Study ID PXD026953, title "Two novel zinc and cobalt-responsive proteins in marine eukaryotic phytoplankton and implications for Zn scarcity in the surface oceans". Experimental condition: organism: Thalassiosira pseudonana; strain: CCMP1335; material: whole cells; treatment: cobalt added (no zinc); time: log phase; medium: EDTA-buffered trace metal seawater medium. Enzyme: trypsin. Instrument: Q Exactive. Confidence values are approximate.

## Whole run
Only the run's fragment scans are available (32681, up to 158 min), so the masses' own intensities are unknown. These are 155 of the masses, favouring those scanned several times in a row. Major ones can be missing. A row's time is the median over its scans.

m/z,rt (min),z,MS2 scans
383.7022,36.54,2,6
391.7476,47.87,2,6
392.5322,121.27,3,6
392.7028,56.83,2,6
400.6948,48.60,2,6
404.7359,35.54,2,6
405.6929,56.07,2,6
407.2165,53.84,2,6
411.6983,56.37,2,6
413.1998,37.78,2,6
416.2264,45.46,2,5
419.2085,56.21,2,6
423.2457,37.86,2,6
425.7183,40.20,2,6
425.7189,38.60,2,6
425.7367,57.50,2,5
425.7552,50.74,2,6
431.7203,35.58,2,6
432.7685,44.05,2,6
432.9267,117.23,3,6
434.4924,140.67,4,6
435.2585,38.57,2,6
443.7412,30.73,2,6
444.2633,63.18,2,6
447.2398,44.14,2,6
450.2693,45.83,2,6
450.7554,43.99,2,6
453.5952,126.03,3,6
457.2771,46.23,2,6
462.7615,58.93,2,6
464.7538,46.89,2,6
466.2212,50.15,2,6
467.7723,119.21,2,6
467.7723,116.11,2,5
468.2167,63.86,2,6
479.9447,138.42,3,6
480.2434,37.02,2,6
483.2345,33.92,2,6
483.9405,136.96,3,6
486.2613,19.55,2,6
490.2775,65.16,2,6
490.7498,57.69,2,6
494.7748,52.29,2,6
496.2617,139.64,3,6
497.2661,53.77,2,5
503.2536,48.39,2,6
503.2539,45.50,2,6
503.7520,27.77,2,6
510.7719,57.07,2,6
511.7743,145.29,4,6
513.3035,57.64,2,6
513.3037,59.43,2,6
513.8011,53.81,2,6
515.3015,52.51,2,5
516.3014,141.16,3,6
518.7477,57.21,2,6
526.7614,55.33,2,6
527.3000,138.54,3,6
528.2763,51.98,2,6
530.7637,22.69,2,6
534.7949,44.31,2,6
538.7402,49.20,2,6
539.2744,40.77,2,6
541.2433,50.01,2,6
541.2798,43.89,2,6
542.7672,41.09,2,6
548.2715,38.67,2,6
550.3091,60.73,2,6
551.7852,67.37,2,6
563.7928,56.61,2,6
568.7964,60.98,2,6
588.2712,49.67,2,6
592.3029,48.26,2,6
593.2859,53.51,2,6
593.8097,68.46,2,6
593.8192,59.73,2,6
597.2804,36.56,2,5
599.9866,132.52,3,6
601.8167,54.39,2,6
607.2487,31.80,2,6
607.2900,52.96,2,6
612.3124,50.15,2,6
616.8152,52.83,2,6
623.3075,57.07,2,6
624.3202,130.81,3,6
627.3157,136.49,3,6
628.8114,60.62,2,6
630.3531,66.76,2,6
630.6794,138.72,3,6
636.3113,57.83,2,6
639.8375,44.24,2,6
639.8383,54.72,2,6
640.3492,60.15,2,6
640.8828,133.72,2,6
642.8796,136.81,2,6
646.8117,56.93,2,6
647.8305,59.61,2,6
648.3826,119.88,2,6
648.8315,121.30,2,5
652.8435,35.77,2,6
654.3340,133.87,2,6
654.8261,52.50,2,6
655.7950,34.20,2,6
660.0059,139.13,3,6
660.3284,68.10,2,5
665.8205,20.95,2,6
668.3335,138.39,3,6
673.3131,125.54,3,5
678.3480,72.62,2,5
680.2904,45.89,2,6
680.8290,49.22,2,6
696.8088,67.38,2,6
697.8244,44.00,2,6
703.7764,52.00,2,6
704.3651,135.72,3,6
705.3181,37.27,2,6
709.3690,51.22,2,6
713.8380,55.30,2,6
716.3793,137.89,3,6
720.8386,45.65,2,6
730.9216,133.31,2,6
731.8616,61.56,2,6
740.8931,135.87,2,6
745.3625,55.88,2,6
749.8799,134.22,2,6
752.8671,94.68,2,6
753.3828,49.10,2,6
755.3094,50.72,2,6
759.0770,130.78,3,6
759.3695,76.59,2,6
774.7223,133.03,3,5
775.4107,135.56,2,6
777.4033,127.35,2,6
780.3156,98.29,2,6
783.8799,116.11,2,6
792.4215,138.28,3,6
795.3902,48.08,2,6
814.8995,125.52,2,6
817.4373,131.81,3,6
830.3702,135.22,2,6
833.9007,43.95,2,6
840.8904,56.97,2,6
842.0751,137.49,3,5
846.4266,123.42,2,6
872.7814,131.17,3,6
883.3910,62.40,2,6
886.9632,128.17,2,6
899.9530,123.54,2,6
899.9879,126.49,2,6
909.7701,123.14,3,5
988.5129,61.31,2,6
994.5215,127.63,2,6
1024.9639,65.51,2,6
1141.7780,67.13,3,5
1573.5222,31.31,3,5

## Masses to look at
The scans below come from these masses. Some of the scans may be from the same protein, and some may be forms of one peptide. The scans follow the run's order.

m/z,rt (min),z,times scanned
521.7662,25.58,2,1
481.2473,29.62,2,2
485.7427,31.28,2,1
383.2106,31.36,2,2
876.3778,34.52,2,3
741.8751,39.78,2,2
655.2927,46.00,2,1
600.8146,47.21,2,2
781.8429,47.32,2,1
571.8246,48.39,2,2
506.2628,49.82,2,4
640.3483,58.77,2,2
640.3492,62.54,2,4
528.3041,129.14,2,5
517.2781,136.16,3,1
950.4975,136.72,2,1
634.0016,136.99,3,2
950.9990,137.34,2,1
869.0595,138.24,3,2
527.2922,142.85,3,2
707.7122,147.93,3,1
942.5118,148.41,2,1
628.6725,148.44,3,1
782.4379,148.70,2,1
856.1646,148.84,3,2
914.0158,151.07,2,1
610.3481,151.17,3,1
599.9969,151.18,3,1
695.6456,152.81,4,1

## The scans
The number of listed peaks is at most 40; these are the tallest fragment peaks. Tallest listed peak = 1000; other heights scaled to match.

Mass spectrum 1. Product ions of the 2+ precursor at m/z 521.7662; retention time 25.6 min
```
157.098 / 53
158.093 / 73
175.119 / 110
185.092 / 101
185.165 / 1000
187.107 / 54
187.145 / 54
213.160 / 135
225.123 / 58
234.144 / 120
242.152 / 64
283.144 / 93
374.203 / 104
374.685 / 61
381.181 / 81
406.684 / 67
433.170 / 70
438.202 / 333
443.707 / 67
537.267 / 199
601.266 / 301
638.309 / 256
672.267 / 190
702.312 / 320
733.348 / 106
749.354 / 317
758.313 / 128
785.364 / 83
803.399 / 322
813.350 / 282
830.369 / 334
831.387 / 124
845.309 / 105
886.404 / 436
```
Suggested sequence: VIQTYGM[+15.9949]SK (confidence 99%)
Protein: Uncharacterized protein (THAPSDRAFT_2311, B8BU02, Thalassiosira pseudonana)
Matched peaks:
185.17  a_2+
213.16  b_2+
234.14  y_2+
242.15  int(IQ)
374.20  y_4-CH4SO+
381.18  y_3+
406.68  y_7-H2O++
438.20  y_4+
537.27  y_5-CH4SO+
601.27  y_5+
702.31  y_6+
813.35  y_7-NH3+
830.37  y_7+

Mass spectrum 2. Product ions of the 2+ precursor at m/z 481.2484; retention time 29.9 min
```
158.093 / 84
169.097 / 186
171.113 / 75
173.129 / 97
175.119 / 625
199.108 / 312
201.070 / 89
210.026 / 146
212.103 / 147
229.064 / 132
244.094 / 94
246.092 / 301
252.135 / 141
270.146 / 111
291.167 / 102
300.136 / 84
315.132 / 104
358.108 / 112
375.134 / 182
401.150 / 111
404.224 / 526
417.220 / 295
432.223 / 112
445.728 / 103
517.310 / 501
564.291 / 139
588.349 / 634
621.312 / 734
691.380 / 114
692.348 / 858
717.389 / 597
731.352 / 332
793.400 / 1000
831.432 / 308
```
Suggested sequence: APTAGFGGQR (confidence 99%)
Protein: Transmembrane protein (THAPS_23571, B5YNL0, Thalassiosira pseudonana)
Matched peaks:
158.09  y_1-NH3+
169.10  b_2+
171.11  int(PT-CO)
175.12  y_1+
199.11  int(PT)
252.14  b_3-H2O+
270.15  b_3+
417.22  y_4+
445.73  y_9++
564.29  y_5+
621.31  y_6+
692.35  y_7+
793.40  y_8+

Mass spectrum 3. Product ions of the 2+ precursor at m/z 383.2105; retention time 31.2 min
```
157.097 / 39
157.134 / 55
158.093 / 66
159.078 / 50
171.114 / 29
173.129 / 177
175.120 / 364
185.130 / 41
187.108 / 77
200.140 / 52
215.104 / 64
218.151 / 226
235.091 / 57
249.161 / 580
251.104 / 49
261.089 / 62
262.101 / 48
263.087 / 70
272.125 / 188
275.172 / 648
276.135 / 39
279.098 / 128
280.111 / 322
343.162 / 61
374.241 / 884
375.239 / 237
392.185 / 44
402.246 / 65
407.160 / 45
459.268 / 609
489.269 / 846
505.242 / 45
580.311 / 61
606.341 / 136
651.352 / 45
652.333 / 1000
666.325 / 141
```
Suggested sequence: IYDVGAK (confidence 98%)
Protein: RL10, ribosomal protein 10 60S large ribosomal subunit (RL10, B8C3Y3, Thalassiosira pseudonana)
Matched peaks:
157.10  int(VG)
187.11  int(DV-CO)
200.14  y_2-H2O+
215.10  int(DV)
218.15  y_2+
249.16  a_2+
251.10  int(YD-CO)
272.13  int(DVG)
275.17  y_3+
279.10  int(YD)
343.16  int(DVGA)
374.24  y_4+
392.19  b_3+
489.27  y_5+
652.33  y_6+

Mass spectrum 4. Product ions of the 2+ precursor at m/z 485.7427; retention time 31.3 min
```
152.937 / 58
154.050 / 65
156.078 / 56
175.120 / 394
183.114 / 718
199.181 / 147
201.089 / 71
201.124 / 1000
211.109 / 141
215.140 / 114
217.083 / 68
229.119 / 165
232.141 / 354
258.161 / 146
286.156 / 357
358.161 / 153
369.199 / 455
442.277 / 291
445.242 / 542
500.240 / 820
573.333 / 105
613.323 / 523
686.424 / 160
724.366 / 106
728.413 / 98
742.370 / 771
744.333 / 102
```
Suggested sequence: EVEIMHGR (confidence 99%)
Protein: Fucoxanthin chlorophyll a/c protein-LI818 clade (Lhcx6_1, B5YLU3, Thalassiosira pseudonana)
Matched peaks:
175.12  y_1+
201.12  a_2+
211.11  b_2-H2O+
229.12  b_2+
232.14  y_2+
358.16  b_3+
369.20  y_3+
500.24  y_4+
613.32  y_5+
724.37  y_6-H2O+
742.37  y_6+

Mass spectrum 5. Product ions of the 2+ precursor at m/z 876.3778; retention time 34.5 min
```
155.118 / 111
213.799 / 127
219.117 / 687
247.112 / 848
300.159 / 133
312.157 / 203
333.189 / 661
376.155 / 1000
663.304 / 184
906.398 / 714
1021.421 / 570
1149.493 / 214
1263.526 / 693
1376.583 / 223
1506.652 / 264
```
Suggested sequence: M[+15.9949]VELNQDGGEGSADTGR (confidence 99%)
Protein: Clathrin light chain (THAPSDRAFT_10527, B8LCW8, Thalassiosira pseudonana)
Matched peaks:
219.12  a_2+
247.11  b_2+
312.16  b_3-CH4SO+
333.19  y_3+
376.16  b_3+
663.30  y_7+
906.40  y_10+
1021.42  y_11+
1149.49  y_12+
1263.53  y_13+

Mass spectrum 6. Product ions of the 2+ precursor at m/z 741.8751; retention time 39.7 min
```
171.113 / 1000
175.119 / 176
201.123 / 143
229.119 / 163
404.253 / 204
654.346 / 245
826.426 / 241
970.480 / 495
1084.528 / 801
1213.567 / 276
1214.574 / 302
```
Suggested sequence: VAVENGSATSYGTVK (confidence 99%)
Protein: Uncharacterized protein (THAPSDRAFT_21455, B8BVC4, Thalassiosira pseudonana)
Matched peaks:
171.11  b_2+
201.12  int(TV)
229.12  int(VE)
404.25  y_4+
654.35  y_6+
826.43  y_8+
970.48  y_10+
1084.53  y_11+
1213.57  y_12+
1214.57  y_12+ isotope

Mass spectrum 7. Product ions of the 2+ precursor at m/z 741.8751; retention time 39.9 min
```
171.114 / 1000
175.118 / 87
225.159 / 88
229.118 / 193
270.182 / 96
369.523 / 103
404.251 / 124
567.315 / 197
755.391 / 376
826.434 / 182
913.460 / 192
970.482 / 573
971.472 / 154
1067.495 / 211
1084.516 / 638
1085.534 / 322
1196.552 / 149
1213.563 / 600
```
Same precursor as scan 6 and at about the same time. Recurring here: scan 6's b_2+, y_4+, y_8+, y_10+, y_11+ and y_12+.
Suggested sequence: VAVENGSATSYGTVK (confidence 99%)
Protein: Uncharacterized protein (THAPSDRAFT_21455, B8BVC4, Thalassiosira pseudonana)
Matched peaks:
171.11  b_2+
229.12  int(VE)
270.18  b_3+
404.25  y_4+
567.32  y_5+
755.39  y_7+
826.43  y_8+
913.46  y_9+
970.48  y_10+
1067.50  y_11-NH3+
1084.52  y_11+
1196.55  y_12-NH3+
1213.56  y_12+

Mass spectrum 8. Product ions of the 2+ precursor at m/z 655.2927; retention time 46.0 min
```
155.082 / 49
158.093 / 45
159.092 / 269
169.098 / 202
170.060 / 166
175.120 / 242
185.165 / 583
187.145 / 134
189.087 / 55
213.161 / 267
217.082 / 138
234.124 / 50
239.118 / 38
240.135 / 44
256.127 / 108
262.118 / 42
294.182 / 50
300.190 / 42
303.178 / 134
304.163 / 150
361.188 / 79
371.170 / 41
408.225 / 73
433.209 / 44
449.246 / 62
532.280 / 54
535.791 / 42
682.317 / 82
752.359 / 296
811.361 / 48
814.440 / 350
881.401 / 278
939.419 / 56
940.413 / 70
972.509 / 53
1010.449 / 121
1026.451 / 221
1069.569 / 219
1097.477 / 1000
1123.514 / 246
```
Suggested sequence: WPSQEYSEQR (confidence 99%)
Protein: Uncharacterized protein (THAPSDRAFT_2311, B8BU02, Thalassiosira pseudonana)
Matched peaks:
158.09  y_1-NH3+
159.09  imm W
175.12  y_1+
303.18  y_2+
371.17  b_3+
682.32  y_5+
811.36  y_6+
939.42  y_7+
1026.45  y_8+
1123.51  y_9+
Likely also present: IVSEEGYVEER, charge 2, m/z 655.32; its peaks: b_2+ 213.16, b_3+ 300.19, y_2+ 304.16, y_3+ 433.21, y_6+ 752.36, y_7+ 881.40, y_8+ 1010.45, y_9+ 1097.48

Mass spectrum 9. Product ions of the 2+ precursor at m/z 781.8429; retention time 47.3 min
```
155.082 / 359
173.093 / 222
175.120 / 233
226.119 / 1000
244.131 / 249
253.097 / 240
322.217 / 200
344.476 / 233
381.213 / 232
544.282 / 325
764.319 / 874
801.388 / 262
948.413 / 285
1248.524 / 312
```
Suggested sequence: ATAADNAM[+15.9949]GAEYFSK (confidence 99%)
Protein: TauD/TfdA-like domain-containing protein (THAPSDRAFT_8073, B8C8B9, Thalassiosira pseudonana)
Matched peaks:
155.08  b_2-H2O+
173.09  b_2+
226.12  b_3-H2O+
244.13  b_3+
381.21  y_3+
544.28  y_4+
801.39  y_7+
948.41  y_8+
1248.52  y_11+

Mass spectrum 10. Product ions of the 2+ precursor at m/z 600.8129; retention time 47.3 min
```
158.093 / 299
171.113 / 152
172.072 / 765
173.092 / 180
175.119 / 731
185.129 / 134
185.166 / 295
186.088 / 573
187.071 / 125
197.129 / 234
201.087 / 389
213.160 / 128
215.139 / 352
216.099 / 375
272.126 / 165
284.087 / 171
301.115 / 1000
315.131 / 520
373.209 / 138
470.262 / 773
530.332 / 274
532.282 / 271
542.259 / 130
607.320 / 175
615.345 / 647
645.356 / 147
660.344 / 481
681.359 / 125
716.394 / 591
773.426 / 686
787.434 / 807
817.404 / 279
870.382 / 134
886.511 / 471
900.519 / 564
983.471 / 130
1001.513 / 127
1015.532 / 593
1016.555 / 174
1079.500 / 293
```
Suggested sequence: NGELAADGNIVK (confidence 99%)
Protein: RL10, ribosomal protein 10 60S large ribosomal subunit (RL10, B8C3Y3, Thalassiosira pseudonana)
Matched peaks:
172.07  b_2+
284.09  b_3-NH3+
301.12  b_3+
315.13  int(AADG)
530.33  y_5+
645.36  y_6+
716.39  y_7+
787.43  y_8+
900.52  y_9+

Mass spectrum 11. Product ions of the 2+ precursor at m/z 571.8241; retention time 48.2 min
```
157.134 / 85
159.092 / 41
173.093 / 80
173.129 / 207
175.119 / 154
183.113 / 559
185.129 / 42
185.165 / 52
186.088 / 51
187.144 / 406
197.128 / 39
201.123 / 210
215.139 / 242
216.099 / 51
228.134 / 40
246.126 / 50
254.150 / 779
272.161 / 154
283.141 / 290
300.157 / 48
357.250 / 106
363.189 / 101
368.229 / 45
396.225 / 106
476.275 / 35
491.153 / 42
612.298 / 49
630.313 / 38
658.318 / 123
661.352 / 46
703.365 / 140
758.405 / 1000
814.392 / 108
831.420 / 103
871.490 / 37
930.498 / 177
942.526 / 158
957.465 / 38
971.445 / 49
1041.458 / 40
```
Suggested sequence: VTALPGQISEK (confidence 99%)
Protein: Uncharacterized protein (FCP_1, B8CGD3, Thalassiosira pseudonana)
Matched peaks:
157.13  int(AL-CO)
173.09  int(TA)
173.13  a_2+
183.11  b_2-H2O+
185.13  int(AL)
186.09  int(GQ)
201.12  b_2+
254.15  b_3-H2O+
272.16  b_3+
283.14  int(PGQ)
363.19  y_3+
396.23  int(LPGQ)
476.28  y_4+
612.30  int(PGQISE)
661.35  y_6+
758.41  y_7+
871.49  y_8+
942.53  y_9+

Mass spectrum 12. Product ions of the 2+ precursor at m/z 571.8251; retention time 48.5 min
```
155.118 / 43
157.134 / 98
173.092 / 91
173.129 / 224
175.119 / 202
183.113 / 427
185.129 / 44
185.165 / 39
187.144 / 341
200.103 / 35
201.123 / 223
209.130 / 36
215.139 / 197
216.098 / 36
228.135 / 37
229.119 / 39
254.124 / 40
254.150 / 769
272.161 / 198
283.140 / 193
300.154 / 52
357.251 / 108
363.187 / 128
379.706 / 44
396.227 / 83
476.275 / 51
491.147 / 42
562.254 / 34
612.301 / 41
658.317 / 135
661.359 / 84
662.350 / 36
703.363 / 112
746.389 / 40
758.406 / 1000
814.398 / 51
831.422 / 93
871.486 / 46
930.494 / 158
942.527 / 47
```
Same precursor as scan 11 and at about the same time. Recurring here: that scan's b_2+, b_3+, y_3+, y_4+, y_6+, y_7+, y_8+ and y_9+.
Suggested sequence: VTALPGQISEK (confidence 99%)
Protein: Uncharacterized protein (FCP_1, B8CGD3, Thalassiosira pseudonana)
Matched peaks:
157.13  int(AL-CO)
173.09  int(TA)
173.13  a_2+
183.11  b_2-H2O+
185.13  int(AL)
201.12  b_2+
254.15  b_3-H2O+
272.16  b_3+
283.14  int(PGQ)
363.19  y_3+
379.71  y_7++
396.23  int(LPGQ)
476.28  y_4+
612.30  int(PGQISE)
661.36  y_6+
758.41  y_7+
871.49  y_8+
942.53  y_9+

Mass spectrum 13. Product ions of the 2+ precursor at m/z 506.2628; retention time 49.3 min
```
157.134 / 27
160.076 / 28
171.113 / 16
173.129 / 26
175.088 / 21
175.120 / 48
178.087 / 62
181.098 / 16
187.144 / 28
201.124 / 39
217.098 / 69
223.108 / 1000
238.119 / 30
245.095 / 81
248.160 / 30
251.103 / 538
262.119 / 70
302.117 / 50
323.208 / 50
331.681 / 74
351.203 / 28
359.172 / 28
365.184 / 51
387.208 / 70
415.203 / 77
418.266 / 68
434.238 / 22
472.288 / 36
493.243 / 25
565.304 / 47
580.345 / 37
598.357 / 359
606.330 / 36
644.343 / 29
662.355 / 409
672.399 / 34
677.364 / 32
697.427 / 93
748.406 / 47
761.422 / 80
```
Suggested sequence: SYVPM[+15.9949]GLTK (confidence 99%)
Protein: Uncharacterized protein (THAPSDRAFT_22117, B8C148, Thalassiosira pseudonana)
Matched peaks:
171.11  int(GL)
201.12  y_4-NH3++
223.11  a_2+
245.10  int(PM[+15.9949])
248.16  y_2+
251.10  b_2+
302.12  int(PM[+15.9949]G)
331.68  y_6++
415.20  int(PM[+15.9949]GL)
418.27  y_4+
565.30  y_5+
598.36  y_6-CH4SO+
644.34  y_6-H2O+
662.36  y_6+
697.43  y_7-CH4SO+
761.42  y_7+

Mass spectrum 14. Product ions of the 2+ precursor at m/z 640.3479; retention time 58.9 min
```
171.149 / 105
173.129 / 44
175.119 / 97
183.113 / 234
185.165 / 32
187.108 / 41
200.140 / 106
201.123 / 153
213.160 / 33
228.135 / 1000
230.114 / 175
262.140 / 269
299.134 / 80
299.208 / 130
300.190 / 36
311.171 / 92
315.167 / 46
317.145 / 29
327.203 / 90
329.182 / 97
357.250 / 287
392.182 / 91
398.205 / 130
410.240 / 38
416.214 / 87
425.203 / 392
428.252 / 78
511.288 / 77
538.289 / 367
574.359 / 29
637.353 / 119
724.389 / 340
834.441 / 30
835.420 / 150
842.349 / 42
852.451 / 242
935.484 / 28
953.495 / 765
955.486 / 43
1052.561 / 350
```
Suggested sequence: AGVVTQSVLYDK (confidence 99%)
Protein: Fucoxanthin chlorophyll a/c light-harvesting protein, lhcr type (Lhcr14, B8C0K4, Thalassiosira pseudonana)
Matched peaks:
173.13  int(VT-CO)
183.11  int(VT-H2O)
185.17  int(VL-CO)
187.11  int(SV)
200.14  a_3+
201.12  int(VT)
213.16  int(VL)
228.14  b_3+
230.11  int(TQ)
262.14  y_2+
299.13  int(TQS-H2O)
299.21  a_4+
300.19  int(VVT)
311.17  int(VTQ-H2O)
315.17  int(QSV)
317.15  int(TQS)
327.20  b_4+
329.18  int(VTQ)
392.18  int(LYD)
410.24  b_5-H2O+
416.21  int(VTQS)
425.20  y_3+
428.25  b_5+
538.29  y_4+
637.35  y_5+
724.39  y_6+
834.44  y_7-H2O+
835.42  y_7-NH3+
852.45  y_7+
935.48  y_8-H2O+
953.50  y_8+
1052.56  y_9+

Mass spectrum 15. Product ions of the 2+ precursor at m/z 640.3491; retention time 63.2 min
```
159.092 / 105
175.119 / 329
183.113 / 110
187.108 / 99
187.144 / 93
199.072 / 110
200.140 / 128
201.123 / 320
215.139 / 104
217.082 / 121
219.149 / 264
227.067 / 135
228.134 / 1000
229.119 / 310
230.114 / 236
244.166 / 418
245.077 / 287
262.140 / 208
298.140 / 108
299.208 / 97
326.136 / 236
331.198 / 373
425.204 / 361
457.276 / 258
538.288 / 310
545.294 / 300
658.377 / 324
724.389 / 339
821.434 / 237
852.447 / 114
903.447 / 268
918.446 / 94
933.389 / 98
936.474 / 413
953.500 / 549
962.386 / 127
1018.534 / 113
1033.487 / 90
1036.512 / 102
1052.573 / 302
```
The same precursor as scan 14, but 4 min later. Shared peaks include scan 14's b_3+, y_2+, y_3+, y_4+, y_6+, y_7+, y_8+ and y_9+.
Suggested sequence: AGVVTQSVLYDK (confidence 99%)
Protein: Fucoxanthin chlorophyll a/c light-harvesting protein, lhcr type (Lhcr14, B8C0K4, Thalassiosira pseudonana)
Matched peaks:
200.14  a_3+
228.13  b_3+
262.14  y_2+
425.20  y_3+
538.29  y_4+
724.39  y_6+
852.45  y_7+
936.47  y_8-NH3+
953.50  y_8+
1052.57  y_9+

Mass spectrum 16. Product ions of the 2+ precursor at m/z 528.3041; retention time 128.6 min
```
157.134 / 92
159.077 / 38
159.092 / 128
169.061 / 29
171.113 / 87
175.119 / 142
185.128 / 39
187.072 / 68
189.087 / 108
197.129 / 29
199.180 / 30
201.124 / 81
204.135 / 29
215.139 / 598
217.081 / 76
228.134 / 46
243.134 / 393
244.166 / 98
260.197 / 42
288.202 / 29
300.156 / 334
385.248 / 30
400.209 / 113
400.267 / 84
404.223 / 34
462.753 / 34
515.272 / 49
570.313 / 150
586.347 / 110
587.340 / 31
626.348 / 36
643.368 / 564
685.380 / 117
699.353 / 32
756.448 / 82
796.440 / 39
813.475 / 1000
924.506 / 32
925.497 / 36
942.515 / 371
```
Suggested sequence: IEGLGWRPK (confidence 99%)
Protein: Fucoxanthin chlorophyll a/c protein-LI818 clade (Lhcx6_1, B5YLU3, Thalassiosira pseudonana)
Matched peaks:
159.08  int(EG-CO)
159.09  imm W
169.06  int(EG-H2O)
171.11  int(GL)
187.07  int(EG)
215.14  a_2+
228.13  int(GLG)
243.13  b_2+
244.17  y_2+
300.16  b_3+
400.21  int(GWR)
400.27  y_3+
462.75  y_8-H2O++
586.35  y_4+
643.37  y_5+
756.45  y_6+
796.44  y_7-NH3+
813.48  y_7+
924.51  y_8-H2O+
925.50  y_8-NH3+
942.52  y_8+

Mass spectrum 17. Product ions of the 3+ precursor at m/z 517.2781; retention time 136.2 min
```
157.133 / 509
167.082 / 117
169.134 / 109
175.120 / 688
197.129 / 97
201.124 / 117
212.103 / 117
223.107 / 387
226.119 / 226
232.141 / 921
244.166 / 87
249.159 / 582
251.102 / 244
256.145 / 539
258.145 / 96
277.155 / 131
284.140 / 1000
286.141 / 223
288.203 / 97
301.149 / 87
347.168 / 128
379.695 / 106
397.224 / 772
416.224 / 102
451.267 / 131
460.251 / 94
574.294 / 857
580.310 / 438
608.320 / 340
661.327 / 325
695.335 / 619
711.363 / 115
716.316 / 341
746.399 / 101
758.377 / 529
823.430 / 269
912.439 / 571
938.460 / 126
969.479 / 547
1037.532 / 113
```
Suggested sequence: ALPWLPNPSNLDGR (confidence 99%)
Protein: Fucoxanthin chlorophyll a/c light-harvesting protein, lhcr type (Lhcr14, B8C0K4, Thalassiosira pseudonana)
Matched peaks:
157.13  a_2+
175.12  y_1+
232.14  y_2+
286.14  int(LDG)
347.17  y_3+
379.70  y_7++
397.22  int(LPW)
460.25  y_4+
574.29  y_5+
608.32  int(PWLPN)
661.33  y_6+
758.38  y_7+
969.48  y_9+

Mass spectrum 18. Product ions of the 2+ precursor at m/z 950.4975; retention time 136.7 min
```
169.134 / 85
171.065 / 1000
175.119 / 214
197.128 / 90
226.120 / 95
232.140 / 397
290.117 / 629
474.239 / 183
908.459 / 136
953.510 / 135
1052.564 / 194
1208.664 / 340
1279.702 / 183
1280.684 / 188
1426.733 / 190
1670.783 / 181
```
Suggested sequence: AAM[+15.9949]LAFAGVVTQSVLYDK (confidence 90%)
Protein: Fucoxanthin chlorophyll a/c light-harvesting protein, lhcr type (Lhcr14, B8C0K4, Thalassiosira pseudonana)
Matched peaks:
226.12  b_3-CH4SO+
290.12  b_3+
474.24  b_5+
953.51  y_8+
1052.56  y_9+
1208.66  y_11+
1279.70  y_12+
1426.73  y_13+

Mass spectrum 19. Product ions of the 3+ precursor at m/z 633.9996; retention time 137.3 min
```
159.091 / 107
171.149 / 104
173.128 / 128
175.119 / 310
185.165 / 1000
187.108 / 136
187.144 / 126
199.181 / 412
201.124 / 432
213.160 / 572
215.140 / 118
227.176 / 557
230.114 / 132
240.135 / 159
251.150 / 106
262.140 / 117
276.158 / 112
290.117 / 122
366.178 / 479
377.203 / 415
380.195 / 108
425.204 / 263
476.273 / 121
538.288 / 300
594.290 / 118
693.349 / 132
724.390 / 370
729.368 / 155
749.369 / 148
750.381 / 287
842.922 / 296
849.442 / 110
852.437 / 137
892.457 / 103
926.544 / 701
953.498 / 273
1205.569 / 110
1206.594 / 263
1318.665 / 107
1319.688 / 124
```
Compared with scan 15, this peptide measures about 620.29 Da heavier. Recurring here: that scan's y_2+, y_3+, y_4+, y_6+, y_7+ and y_8+.
Suggested sequence: AAM[+15.9949]LAFAGVVTQSVLYDK (confidence 90%)
Protein: Fucoxanthin chlorophyll a/c light-harvesting protein, lhcr type (Lhcr14, B8C0K4, Thalassiosira pseudonana)
Matched peaks:
262.14  y_2+
290.12  b_3+
425.20  y_3+
538.29  y_4+
724.39  y_6+
749.37  b_8+
852.44  y_7+
953.50  y_8+

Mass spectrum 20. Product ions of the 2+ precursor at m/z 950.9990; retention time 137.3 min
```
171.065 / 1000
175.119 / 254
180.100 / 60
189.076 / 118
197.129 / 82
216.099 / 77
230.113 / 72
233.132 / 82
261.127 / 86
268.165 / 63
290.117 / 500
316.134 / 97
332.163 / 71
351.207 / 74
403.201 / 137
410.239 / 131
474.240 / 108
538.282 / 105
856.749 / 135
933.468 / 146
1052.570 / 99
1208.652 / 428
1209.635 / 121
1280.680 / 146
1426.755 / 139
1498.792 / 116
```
Suggested sequence: AAM[+15.9949]LAFAGVVTQSVLYDK selected as M+1 (confidence 90%)
Protein: Fucoxanthin chlorophyll a/c light-harvesting protein, lhcr type (Lhcr14, B8C0K4, Thalassiosira pseudonana)
Matched peaks:
290.12  b_3+
332.16  int(AM[+15.9949]L)
403.20  b_4+
410.24  b_5-CH4SO+
474.24  b_5+
538.28  y_4+
1052.57  y_9+
1208.65  y_11+
1426.76  y_13+

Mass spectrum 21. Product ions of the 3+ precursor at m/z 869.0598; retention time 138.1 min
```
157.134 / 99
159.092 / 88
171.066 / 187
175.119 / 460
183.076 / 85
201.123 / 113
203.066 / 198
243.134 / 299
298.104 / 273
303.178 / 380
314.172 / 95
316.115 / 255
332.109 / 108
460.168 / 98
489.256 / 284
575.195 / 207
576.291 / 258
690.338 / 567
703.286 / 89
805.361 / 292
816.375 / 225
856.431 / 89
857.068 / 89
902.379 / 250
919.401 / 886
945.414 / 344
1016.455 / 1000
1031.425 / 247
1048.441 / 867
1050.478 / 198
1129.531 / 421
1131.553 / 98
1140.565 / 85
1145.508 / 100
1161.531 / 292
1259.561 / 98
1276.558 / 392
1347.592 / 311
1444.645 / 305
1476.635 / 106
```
Suggested sequence: SDEQDKLEAIEADLENDNSWQR (confidence 99%)
Protein: Clathrin light chain (THAPSDRAFT_10527, B8LCW8, Thalassiosira pseudonana)
Matched peaks:
159.09  imm W
175.12  y_1+
203.07  b_2+
243.13  int(LE)
298.10  int(EAD-H2O)
303.18  y_2+
314.17  int(LEA)
316.12  int(EAD)
332.11  b_3+
460.17  b_4+
489.26  y_3+
575.20  b_5+
576.29  y_4+
690.34  y_5+
703.29  b_6+
805.36  y_6+
816.38  b_7+
902.38  y_7-NH3+
919.40  y_7+
945.41  b_8+
1016.46  b_9+
1031.43  y_8-NH3+
1048.44  y_8+
1129.53  b_10+
1161.53  y_9+
1259.56  y_21++
1276.56  y_10+
1347.59  y_11+
1444.65  b_13+
1476.64  y_12+

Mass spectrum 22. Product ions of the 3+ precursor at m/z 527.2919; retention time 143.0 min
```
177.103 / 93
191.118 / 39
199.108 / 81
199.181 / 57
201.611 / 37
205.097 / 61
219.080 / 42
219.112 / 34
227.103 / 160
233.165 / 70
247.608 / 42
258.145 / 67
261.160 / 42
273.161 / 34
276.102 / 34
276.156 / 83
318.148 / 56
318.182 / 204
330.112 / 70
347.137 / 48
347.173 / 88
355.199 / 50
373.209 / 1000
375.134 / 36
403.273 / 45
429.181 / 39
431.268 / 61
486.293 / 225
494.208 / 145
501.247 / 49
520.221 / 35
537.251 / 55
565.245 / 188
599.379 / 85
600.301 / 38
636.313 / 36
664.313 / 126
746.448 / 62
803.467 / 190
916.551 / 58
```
Suggested sequence: FAQM[+15.9949]AVLGFIIPEK (confidence 99%)
Protein: Fucoxanthin chlorophyll a/c protein-LI818 clade (Lhcx6_1, B5YLU3, Thalassiosira pseudonana)
Matched peaks:
177.10  int(GF-CO)
191.12  a_2+
199.11  int(PE-CO)
205.10  int(GF)
219.08  int(M[+15.9949]A)
219.11  b_2+
227.10  int(PE)
233.17  int(FI-CO)
258.15  y_2-H2O+
261.16  int(FI)
276.10  int(QM[+15.9949])
276.16  y_2+
318.15  int(M[+15.9949]AV)
318.18  int(LGF)
347.14  int(AQM[+15.9949])
347.17  b_3+
355.20  y_3-H2O+
373.21  y_3+
431.27  int(LGFI)
486.29  y_4+
494.21  b_4+
501.25  b_5-CH4SO+
537.25  a_5+
565.25  b_5+
599.38  y_5+
664.31  b_6+
746.45  y_6+
803.47  y_7+
916.55  y_8+

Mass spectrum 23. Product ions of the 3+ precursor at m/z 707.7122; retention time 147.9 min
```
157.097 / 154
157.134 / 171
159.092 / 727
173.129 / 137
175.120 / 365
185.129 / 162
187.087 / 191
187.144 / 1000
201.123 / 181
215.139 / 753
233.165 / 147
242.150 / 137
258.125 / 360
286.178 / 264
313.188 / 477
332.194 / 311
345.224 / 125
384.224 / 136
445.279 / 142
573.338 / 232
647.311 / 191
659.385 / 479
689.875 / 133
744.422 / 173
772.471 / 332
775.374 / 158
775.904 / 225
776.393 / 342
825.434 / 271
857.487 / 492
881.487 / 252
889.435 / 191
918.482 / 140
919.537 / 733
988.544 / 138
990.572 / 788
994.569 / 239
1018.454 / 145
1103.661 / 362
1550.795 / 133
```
Suggested sequence: TLAWVGDGNNVLHDLALGGAK (confidence 99%)
Protein: ornithine carbamoyltransferase (THAPSDRAFT_997, B8BT16, Thalassiosira pseudonana)
Matched peaks:
157.10  int(VG)
157.13  int(LA-CO)
159.09  imm W
185.13  int(LA)
187.14  a_2+
201.12  y_2-NH3+
215.14  b_2+
242.15  int(ALG)
258.13  int(AW)
286.18  b_3+
332.19  y_4+
445.28  y_5+
689.88  y_14++
744.42  y_8+
775.90  y_16++
825.43  y_17++
881.49  y_9+
918.48  y_18++
994.57  y_10+
1550.80  y_16+

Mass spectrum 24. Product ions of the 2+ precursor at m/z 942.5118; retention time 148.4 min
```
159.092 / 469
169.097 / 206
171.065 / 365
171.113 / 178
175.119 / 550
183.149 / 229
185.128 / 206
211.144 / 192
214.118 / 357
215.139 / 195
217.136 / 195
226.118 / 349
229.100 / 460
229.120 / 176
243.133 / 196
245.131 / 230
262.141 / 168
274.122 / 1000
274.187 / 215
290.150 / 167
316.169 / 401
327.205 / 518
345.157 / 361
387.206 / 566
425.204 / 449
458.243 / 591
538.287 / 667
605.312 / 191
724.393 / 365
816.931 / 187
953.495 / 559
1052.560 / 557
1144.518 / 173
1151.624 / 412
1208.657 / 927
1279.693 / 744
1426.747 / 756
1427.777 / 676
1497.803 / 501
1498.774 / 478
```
Relative to scan 19, this peptide measures about 15.97 Da lighter. Shared peaks include that scan's y_2+, y_3+, y_4+, y_6+ and y_8+.
Suggested sequence: AAMLAFAGVVTQSVLYDK (confidence 90%)
Protein: Fucoxanthin chlorophyll a/c light-harvesting protein, lhcr type (Lhcr14, B8C0K4, Thalassiosira pseudonana)
Matched peaks:
185.13  int(LA)
217.14  int(ML-CO)
245.13  int(ML)
262.14  y_2+
274.12  b_3+
290.15  int(AFA)
316.17  int(AML)
327.21  int(AGVV)
387.21  b_4+
425.20  y_3+
458.24  b_5+
538.29  y_4+
605.31  b_6+
724.39  y_6+
953.50  y_8+
1052.56  y_9+
1151.62  y_10+
1208.66  y_11+
1279.69  y_12+
1426.75  y_13+
1497.80  y_14+

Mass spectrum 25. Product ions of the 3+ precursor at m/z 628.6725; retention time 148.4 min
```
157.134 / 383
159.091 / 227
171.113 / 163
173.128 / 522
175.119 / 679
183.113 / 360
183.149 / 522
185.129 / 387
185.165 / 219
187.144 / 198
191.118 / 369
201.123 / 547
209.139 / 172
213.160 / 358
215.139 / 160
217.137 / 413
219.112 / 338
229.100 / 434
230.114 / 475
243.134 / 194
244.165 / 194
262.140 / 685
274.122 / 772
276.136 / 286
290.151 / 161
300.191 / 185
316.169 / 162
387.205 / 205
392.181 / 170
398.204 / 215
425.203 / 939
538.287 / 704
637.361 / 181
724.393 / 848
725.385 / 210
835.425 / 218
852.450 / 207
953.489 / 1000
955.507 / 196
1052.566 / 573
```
Same neutral mass as scan 24, at another charge and at about the same time. Shared peaks include scan 24's b_3+, b_4+, y_2+, y_3+, y_4+, y_6+, y_8+ and y_9+.
Suggested sequence: AAMLAFAGVVTQSVLYDK (confidence 99%)
Protein: Fucoxanthin chlorophyll a/c light-harvesting protein, lhcr type (Lhcr14, B8C0K4, Thalassiosira pseudonana)
Matched peaks:
157.13  int(LA-CO)
173.13  int(VT-CO)
183.11  int(VT-H2O)
185.13  int(LA)
185.17  int(VL-CO)
191.12  int(AF-CO)
201.12  int(VT)
213.16  int(VL)
219.11  int(AF)
230.11  int(TQ)
262.14  y_2+
274.12  b_3+
276.14  int(FAG)
290.15  int(AFA)
300.19  int(VVT)
316.17  int(AML)
387.21  b_4+
392.18  int(LYD)
425.20  y_3+
538.29  y_4+
637.36  y_5+
724.39  y_6+
835.43  y_7-NH3+
852.45  y_7+
953.49  y_8+
1052.57  y_9+

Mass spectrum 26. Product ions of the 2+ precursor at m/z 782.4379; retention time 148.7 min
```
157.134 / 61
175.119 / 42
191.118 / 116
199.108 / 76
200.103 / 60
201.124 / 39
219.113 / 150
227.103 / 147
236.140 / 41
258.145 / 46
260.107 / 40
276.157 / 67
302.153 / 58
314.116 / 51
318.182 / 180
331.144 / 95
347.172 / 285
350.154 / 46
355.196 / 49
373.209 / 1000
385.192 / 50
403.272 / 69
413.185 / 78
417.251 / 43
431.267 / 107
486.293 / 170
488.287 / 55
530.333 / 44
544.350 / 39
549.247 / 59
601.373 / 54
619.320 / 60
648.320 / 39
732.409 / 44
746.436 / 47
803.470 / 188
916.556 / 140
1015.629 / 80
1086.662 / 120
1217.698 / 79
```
Relative to scan 22, the neutral mass is about 15.99 Da lighter. Shared peaks include scan 22's b_2+, b_3+, y_2+, y_3+, y_4+, y_6+, y_7+ and y_8+. Shifted by that mass: scan 22's b_5+ to 549.25, b_6+ to 648.32.
Suggested sequence: FAQMAVLGFIIPEK (confidence 99%)
Protein: Fucoxanthin chlorophyll a/c protein-LI818 clade (Lhcx6_1, B5YLU3, Thalassiosira pseudonana)
Matched peaks:
191.12  a_2+
199.11  int(PE-CO)
200.10  int(AQ)
219.11  b_2+
227.10  int(PE)
258.15  y_2-H2O+
260.11  int(QM)
276.16  y_2+
302.15  int(MAV)
318.18  int(LGF)
331.14  int(AQM)
347.17  b_3+
355.20  y_3-H2O+
373.21  y_3+
417.25  int(VLGF)
431.27  int(LGFI)
486.29  y_4+
549.25  b_5+
648.32  b_6+
746.44  y_6+
803.47  y_7+
916.56  y_8+
1015.63  y_9+
1086.66  y_10+
1217.70  y_11+

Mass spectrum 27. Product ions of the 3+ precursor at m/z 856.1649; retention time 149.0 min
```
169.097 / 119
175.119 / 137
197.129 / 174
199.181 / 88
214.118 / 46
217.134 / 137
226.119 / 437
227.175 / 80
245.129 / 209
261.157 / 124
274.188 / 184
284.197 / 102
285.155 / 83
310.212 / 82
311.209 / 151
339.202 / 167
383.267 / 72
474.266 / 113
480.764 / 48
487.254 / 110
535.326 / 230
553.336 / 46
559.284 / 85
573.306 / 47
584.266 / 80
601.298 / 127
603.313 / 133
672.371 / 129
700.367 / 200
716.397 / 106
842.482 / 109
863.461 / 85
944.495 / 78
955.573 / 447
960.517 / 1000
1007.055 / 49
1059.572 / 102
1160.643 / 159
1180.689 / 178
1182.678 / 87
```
Suggested sequence: LLGVLAM[+15.9949]AAVPAGLITVPFIENVNK (confidence 99%)
Protein: Cytochrome b6-f complex subunit 4 (petD, A0T0T7, Thalassiosira pseudonana)
Matched peaks:
169.10  int(PA)
197.13  int(VP)
199.18  a_2+
214.12  int(NV)
217.13  int(PF-CO)
226.12  int(PAG)
227.18  b_2+
245.13  int(PF)
261.16  y_2+
284.20  b_3+
339.20  int(AAVP)
383.27  b_4+
474.27  y_4+
480.76  y_8++
487.25  int(PFIE)
553.34  int(PAGLIT)
601.30  int(PFIEN)
603.31  y_5+
700.37  int(PFIENV)
716.40  y_6+
863.46  y_7+
955.57  b_10+
960.52  y_8+
1059.57  y_9+
1160.64  y_10+
1180.69  b_13+

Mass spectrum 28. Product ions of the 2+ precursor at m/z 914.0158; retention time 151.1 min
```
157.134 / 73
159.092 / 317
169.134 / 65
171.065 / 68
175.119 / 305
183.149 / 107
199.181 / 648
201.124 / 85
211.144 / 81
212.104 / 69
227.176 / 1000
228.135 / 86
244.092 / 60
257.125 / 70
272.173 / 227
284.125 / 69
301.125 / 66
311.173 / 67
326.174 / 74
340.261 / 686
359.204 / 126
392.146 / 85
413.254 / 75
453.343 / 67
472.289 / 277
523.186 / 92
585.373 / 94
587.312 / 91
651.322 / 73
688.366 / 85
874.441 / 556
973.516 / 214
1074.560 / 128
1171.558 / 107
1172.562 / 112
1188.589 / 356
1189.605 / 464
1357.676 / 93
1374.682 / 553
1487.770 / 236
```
Suggested sequence: IILLWNTVWTDISPR (confidence 99%)
Protein: Uncharacterized protein (THAPSDRAFT_2311, B8BU02, Thalassiosira pseudonana)
Matched peaks:
159.09  imm W
175.12  y_1+
199.18  a_2+
201.12  int(TV)
227.18  b_2+
272.17  y_2+
340.26  b_3+
359.20  y_3+
413.25  int(LLW)
453.34  b_4+
472.29  y_4+
587.31  y_5+
688.37  y_6+
874.44  y_7+
973.52  y_8+
1074.56  y_9+
1188.59  y_10+
1374.68  y_11+
1487.77  y_12+

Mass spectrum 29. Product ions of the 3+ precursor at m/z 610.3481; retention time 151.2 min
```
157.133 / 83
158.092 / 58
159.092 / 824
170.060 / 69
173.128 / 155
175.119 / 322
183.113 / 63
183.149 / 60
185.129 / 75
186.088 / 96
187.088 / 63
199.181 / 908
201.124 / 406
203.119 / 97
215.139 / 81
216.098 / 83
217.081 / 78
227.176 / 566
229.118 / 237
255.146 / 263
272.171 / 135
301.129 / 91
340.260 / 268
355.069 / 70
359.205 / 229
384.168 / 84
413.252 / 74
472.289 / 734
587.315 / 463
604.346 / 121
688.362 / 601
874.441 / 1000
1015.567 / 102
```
Suggested sequence: IILLWNTVWTDISPR selected as M+2 (confidence 98%)
Protein: Uncharacterized protein (THAPSDRAFT_2311, B8BU02, Thalassiosira pseudonana)
Matched peaks:
158.09  y_1-NH3+
159.09  imm W
173.13  int(TV-CO)
175.12  y_1+
183.11  int(TV-H2O)
199.18  a_2+
201.12  int(TV)
216.10  int(NT)
217.08  int(TD)
227.18  b_2+
229.12  int(DI)
255.15  y_2-NH3+
272.17  y_2+
301.13  int(WN)
340.26  b_3+
359.21  y_3+
413.25  int(LLW)
472.29  y_4+
587.32  y_5+
688.36  y_6+
874.44  y_7+

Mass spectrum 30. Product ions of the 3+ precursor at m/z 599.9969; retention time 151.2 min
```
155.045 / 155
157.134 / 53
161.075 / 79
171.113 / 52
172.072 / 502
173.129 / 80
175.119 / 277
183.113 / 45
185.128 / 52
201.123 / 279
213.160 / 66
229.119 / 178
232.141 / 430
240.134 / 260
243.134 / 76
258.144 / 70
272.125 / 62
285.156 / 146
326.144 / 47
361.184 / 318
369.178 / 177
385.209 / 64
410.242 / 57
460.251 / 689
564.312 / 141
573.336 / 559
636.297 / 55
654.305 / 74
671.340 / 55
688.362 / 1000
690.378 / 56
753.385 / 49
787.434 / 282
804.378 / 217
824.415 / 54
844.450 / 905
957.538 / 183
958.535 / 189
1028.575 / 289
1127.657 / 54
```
Suggested sequence: GNLEGSLVALGVDIVEGR (confidence 99%)
Protein: Dihydrolipoyl dehydrogenase (DLDH2, B8LC90, Thalassiosira pseudonana)
Matched peaks:
155.05  b_2-NH3+
157.13  int(AL-CO)
171.11  int(VA)
172.07  b_2+
173.13  int(SL-CO)
175.12  y_1+
183.11  int(SL-H2O)
185.13  int(AL)
201.12  int(SL)
213.16  int(LV)
229.12  int(DI)
232.14  y_2+
240.13  int(GSL-H2O)
243.13  int(LE)
258.14  int(GSL)
272.13  int(GVD)
285.16  b_3+
361.18  y_3+
385.21  y_7-H2O++
460.25  y_4+
573.34  y_5+
654.31  b_7-NH3+
671.34  b_7+
688.36  y_6+
753.39  b_8-NH3+
787.43  y_7+
824.42  b_9-NH3+
844.45  y_8+
957.54  y_9+
958.54  y_9+ isotope
1028.58  y_10+
1127.66  y_11+

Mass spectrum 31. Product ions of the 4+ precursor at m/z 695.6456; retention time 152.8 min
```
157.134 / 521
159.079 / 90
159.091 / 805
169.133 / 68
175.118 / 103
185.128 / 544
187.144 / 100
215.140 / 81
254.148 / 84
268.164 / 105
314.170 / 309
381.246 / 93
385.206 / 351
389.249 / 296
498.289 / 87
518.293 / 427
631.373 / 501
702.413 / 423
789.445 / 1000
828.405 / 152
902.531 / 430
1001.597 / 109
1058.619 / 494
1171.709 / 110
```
Suggested sequence: ALEAINTDPVWLALTLGVISALETLR (confidence 99%)
Protein: Fucoxanthin chlorophyll a/c protein-LI818 clade (Lhcx6_1, B5YLU3, Thalassiosira pseudonana)
Matched peaks:
157.13  a_2+
159.09  imm W
175.12  y_1+
185.13  b_2+
187.14  int(LT-CO)
215.14  int(LT)
314.17  b_3+
385.21  b_4+
389.25  y_3+
498.29  b_5+
518.29  y_4+
631.37  y_5+
702.41  y_6+
789.45  y_7+
828.41  b_8+
902.53  y_8+
1001.60  y_9+
1058.62  y_10+
1171.71  y_11+

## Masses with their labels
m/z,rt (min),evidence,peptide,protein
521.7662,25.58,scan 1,VIQTYGM[+15.9949]SK,Uncharacterized protein (B8BU02)
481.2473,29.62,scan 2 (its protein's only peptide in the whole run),APTAGFGGQR,Transmembrane protein (B5YNL0) (rests on one peptide)
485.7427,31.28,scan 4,EVEIMHGR,Fucoxanthin chlorophyll a/c protein-LI818 clade (B5YLU3)
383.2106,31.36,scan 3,IYDVGAK,RL10
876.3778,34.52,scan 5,M[+15.9949]VELNQDGGEGSADTGR,Clathrin light chain (B8LCW8)
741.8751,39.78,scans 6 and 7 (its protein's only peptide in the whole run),VAVENGSATSYGTVK,Uncharacterized protein (B8BVC4) (rests on one peptide)
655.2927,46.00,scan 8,WPSQEYSEQR,Uncharacterized protein (B8BU02)
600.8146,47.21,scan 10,NGELAADGNIVK,RL10
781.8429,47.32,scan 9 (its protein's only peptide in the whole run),ATAADNAM[+15.9949]GAEYFSK,TauD/TfdA-like domain-containing protein (B8C8B9) (rests on one peptide)
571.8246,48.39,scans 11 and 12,VTALPGQISEK,Uncharacterized protein (B8CGD3)
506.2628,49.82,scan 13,SYVPM[+15.9949]GLTK,Uncharacterized protein (B8C148)
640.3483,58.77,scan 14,AGVVTQSVLYDK,Lhcr14
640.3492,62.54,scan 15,AGVVTQSVLYDK,Lhcr14
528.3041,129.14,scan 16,IEGLGWRPK,Fucoxanthin chlorophyll a/c protein-LI818 clade (B5YLU3)
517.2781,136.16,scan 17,ALPWLPNPSNLDGR,Lhcr14
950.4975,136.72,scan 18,AAM[+15.9949]LAFAGVVTQSVLYDK,Lhcr14
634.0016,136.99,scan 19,AAM[+15.9949]LAFAGVVTQSVLYDK,Lhcr14
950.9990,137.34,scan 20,AAM[+15.9949]LAFAGVVTQSVLYDK selected as M+1,Lhcr14
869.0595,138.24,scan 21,SDEQDKLEAIEADLENDNSWQR,Clathrin light chain (B8LCW8)
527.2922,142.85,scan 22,FAQM[+15.9949]AVLGFIIPEK,Fucoxanthin chlorophyll a/c protein-LI818 clade (B5YLU3)
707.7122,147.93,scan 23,TLAWVGDGNNVLHDLALGGAK,ornithine carbamoyltransferase (B8BT16)
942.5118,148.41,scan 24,AAMLAFAGVVTQSVLYDK,Lhcr14
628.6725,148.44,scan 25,AAMLAFAGVVTQSVLYDK,Lhcr14
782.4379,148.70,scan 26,FAQMAVLGFIIPEK,Fucoxanthin chlorophyll a/c protein-LI818 clade (B5YLU3)
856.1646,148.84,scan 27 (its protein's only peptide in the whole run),LLGVLAM[+15.9949]AAVPAGLITVPFIENVNK,petD (rests on one peptide)
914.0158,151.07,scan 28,IILLWNTVWTDISPR,Uncharacterized protein (B8BU02)
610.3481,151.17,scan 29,IILLWNTVWTDISPR selected as M+2,Uncharacterized protein (B8BU02)
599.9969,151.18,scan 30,GNLEGSLVALGVDIVEGR,DLDH2
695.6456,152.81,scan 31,ALEAINTDPVWLALTLGVISALETLR,Fucoxanthin chlorophyll a/c protein-LI818 clade (B5YLU3)

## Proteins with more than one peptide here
- Scans 1, 8, 28 and 29: 3 peptides of Uncharacterized protein (THAPSDRAFT_2311, B8BU02, Thalassiosira pseudonana). These scans cover residues 23-32, 368-376 and 388-402 of its 474 residues.
- Scans 3 and 10: 2 peptides of RL10, ribosomal protein 10 60S large ribosomal subunit (RL10, B8C3Y3, Thalassiosira pseudonana). These scans cover residues 33-39 and 187-198 of its 217 residues.
- Scans 4, 16, 22, 26 and 31: 4 peptides of Fucoxanthin chlorophyll a/c protein-LI818 clade (Lhcx6_1, B5YLU3, Thalassiosira pseudonana). These scans cover residues 64-85, 103-128 and 142-150 of its 199 residues.
- Scans 5 and 21: 2 peptides of Clathrin light chain (THAPSDRAFT_10527, B8LCW8, Thalassiosira pseudonana). These scans cover residues 164-185 and 189-205 of its 225 residues.
- Scans 14, 15, 17, 18, 19, 20, 24 and 25: 3 peptides of Fucoxanthin chlorophyll a/c light-harvesting protein, lhcr type (Lhcr14, B8C0K4, Thalassiosira pseudonana). These scans cover residues 37-50 and 181-198 of its 203 residues.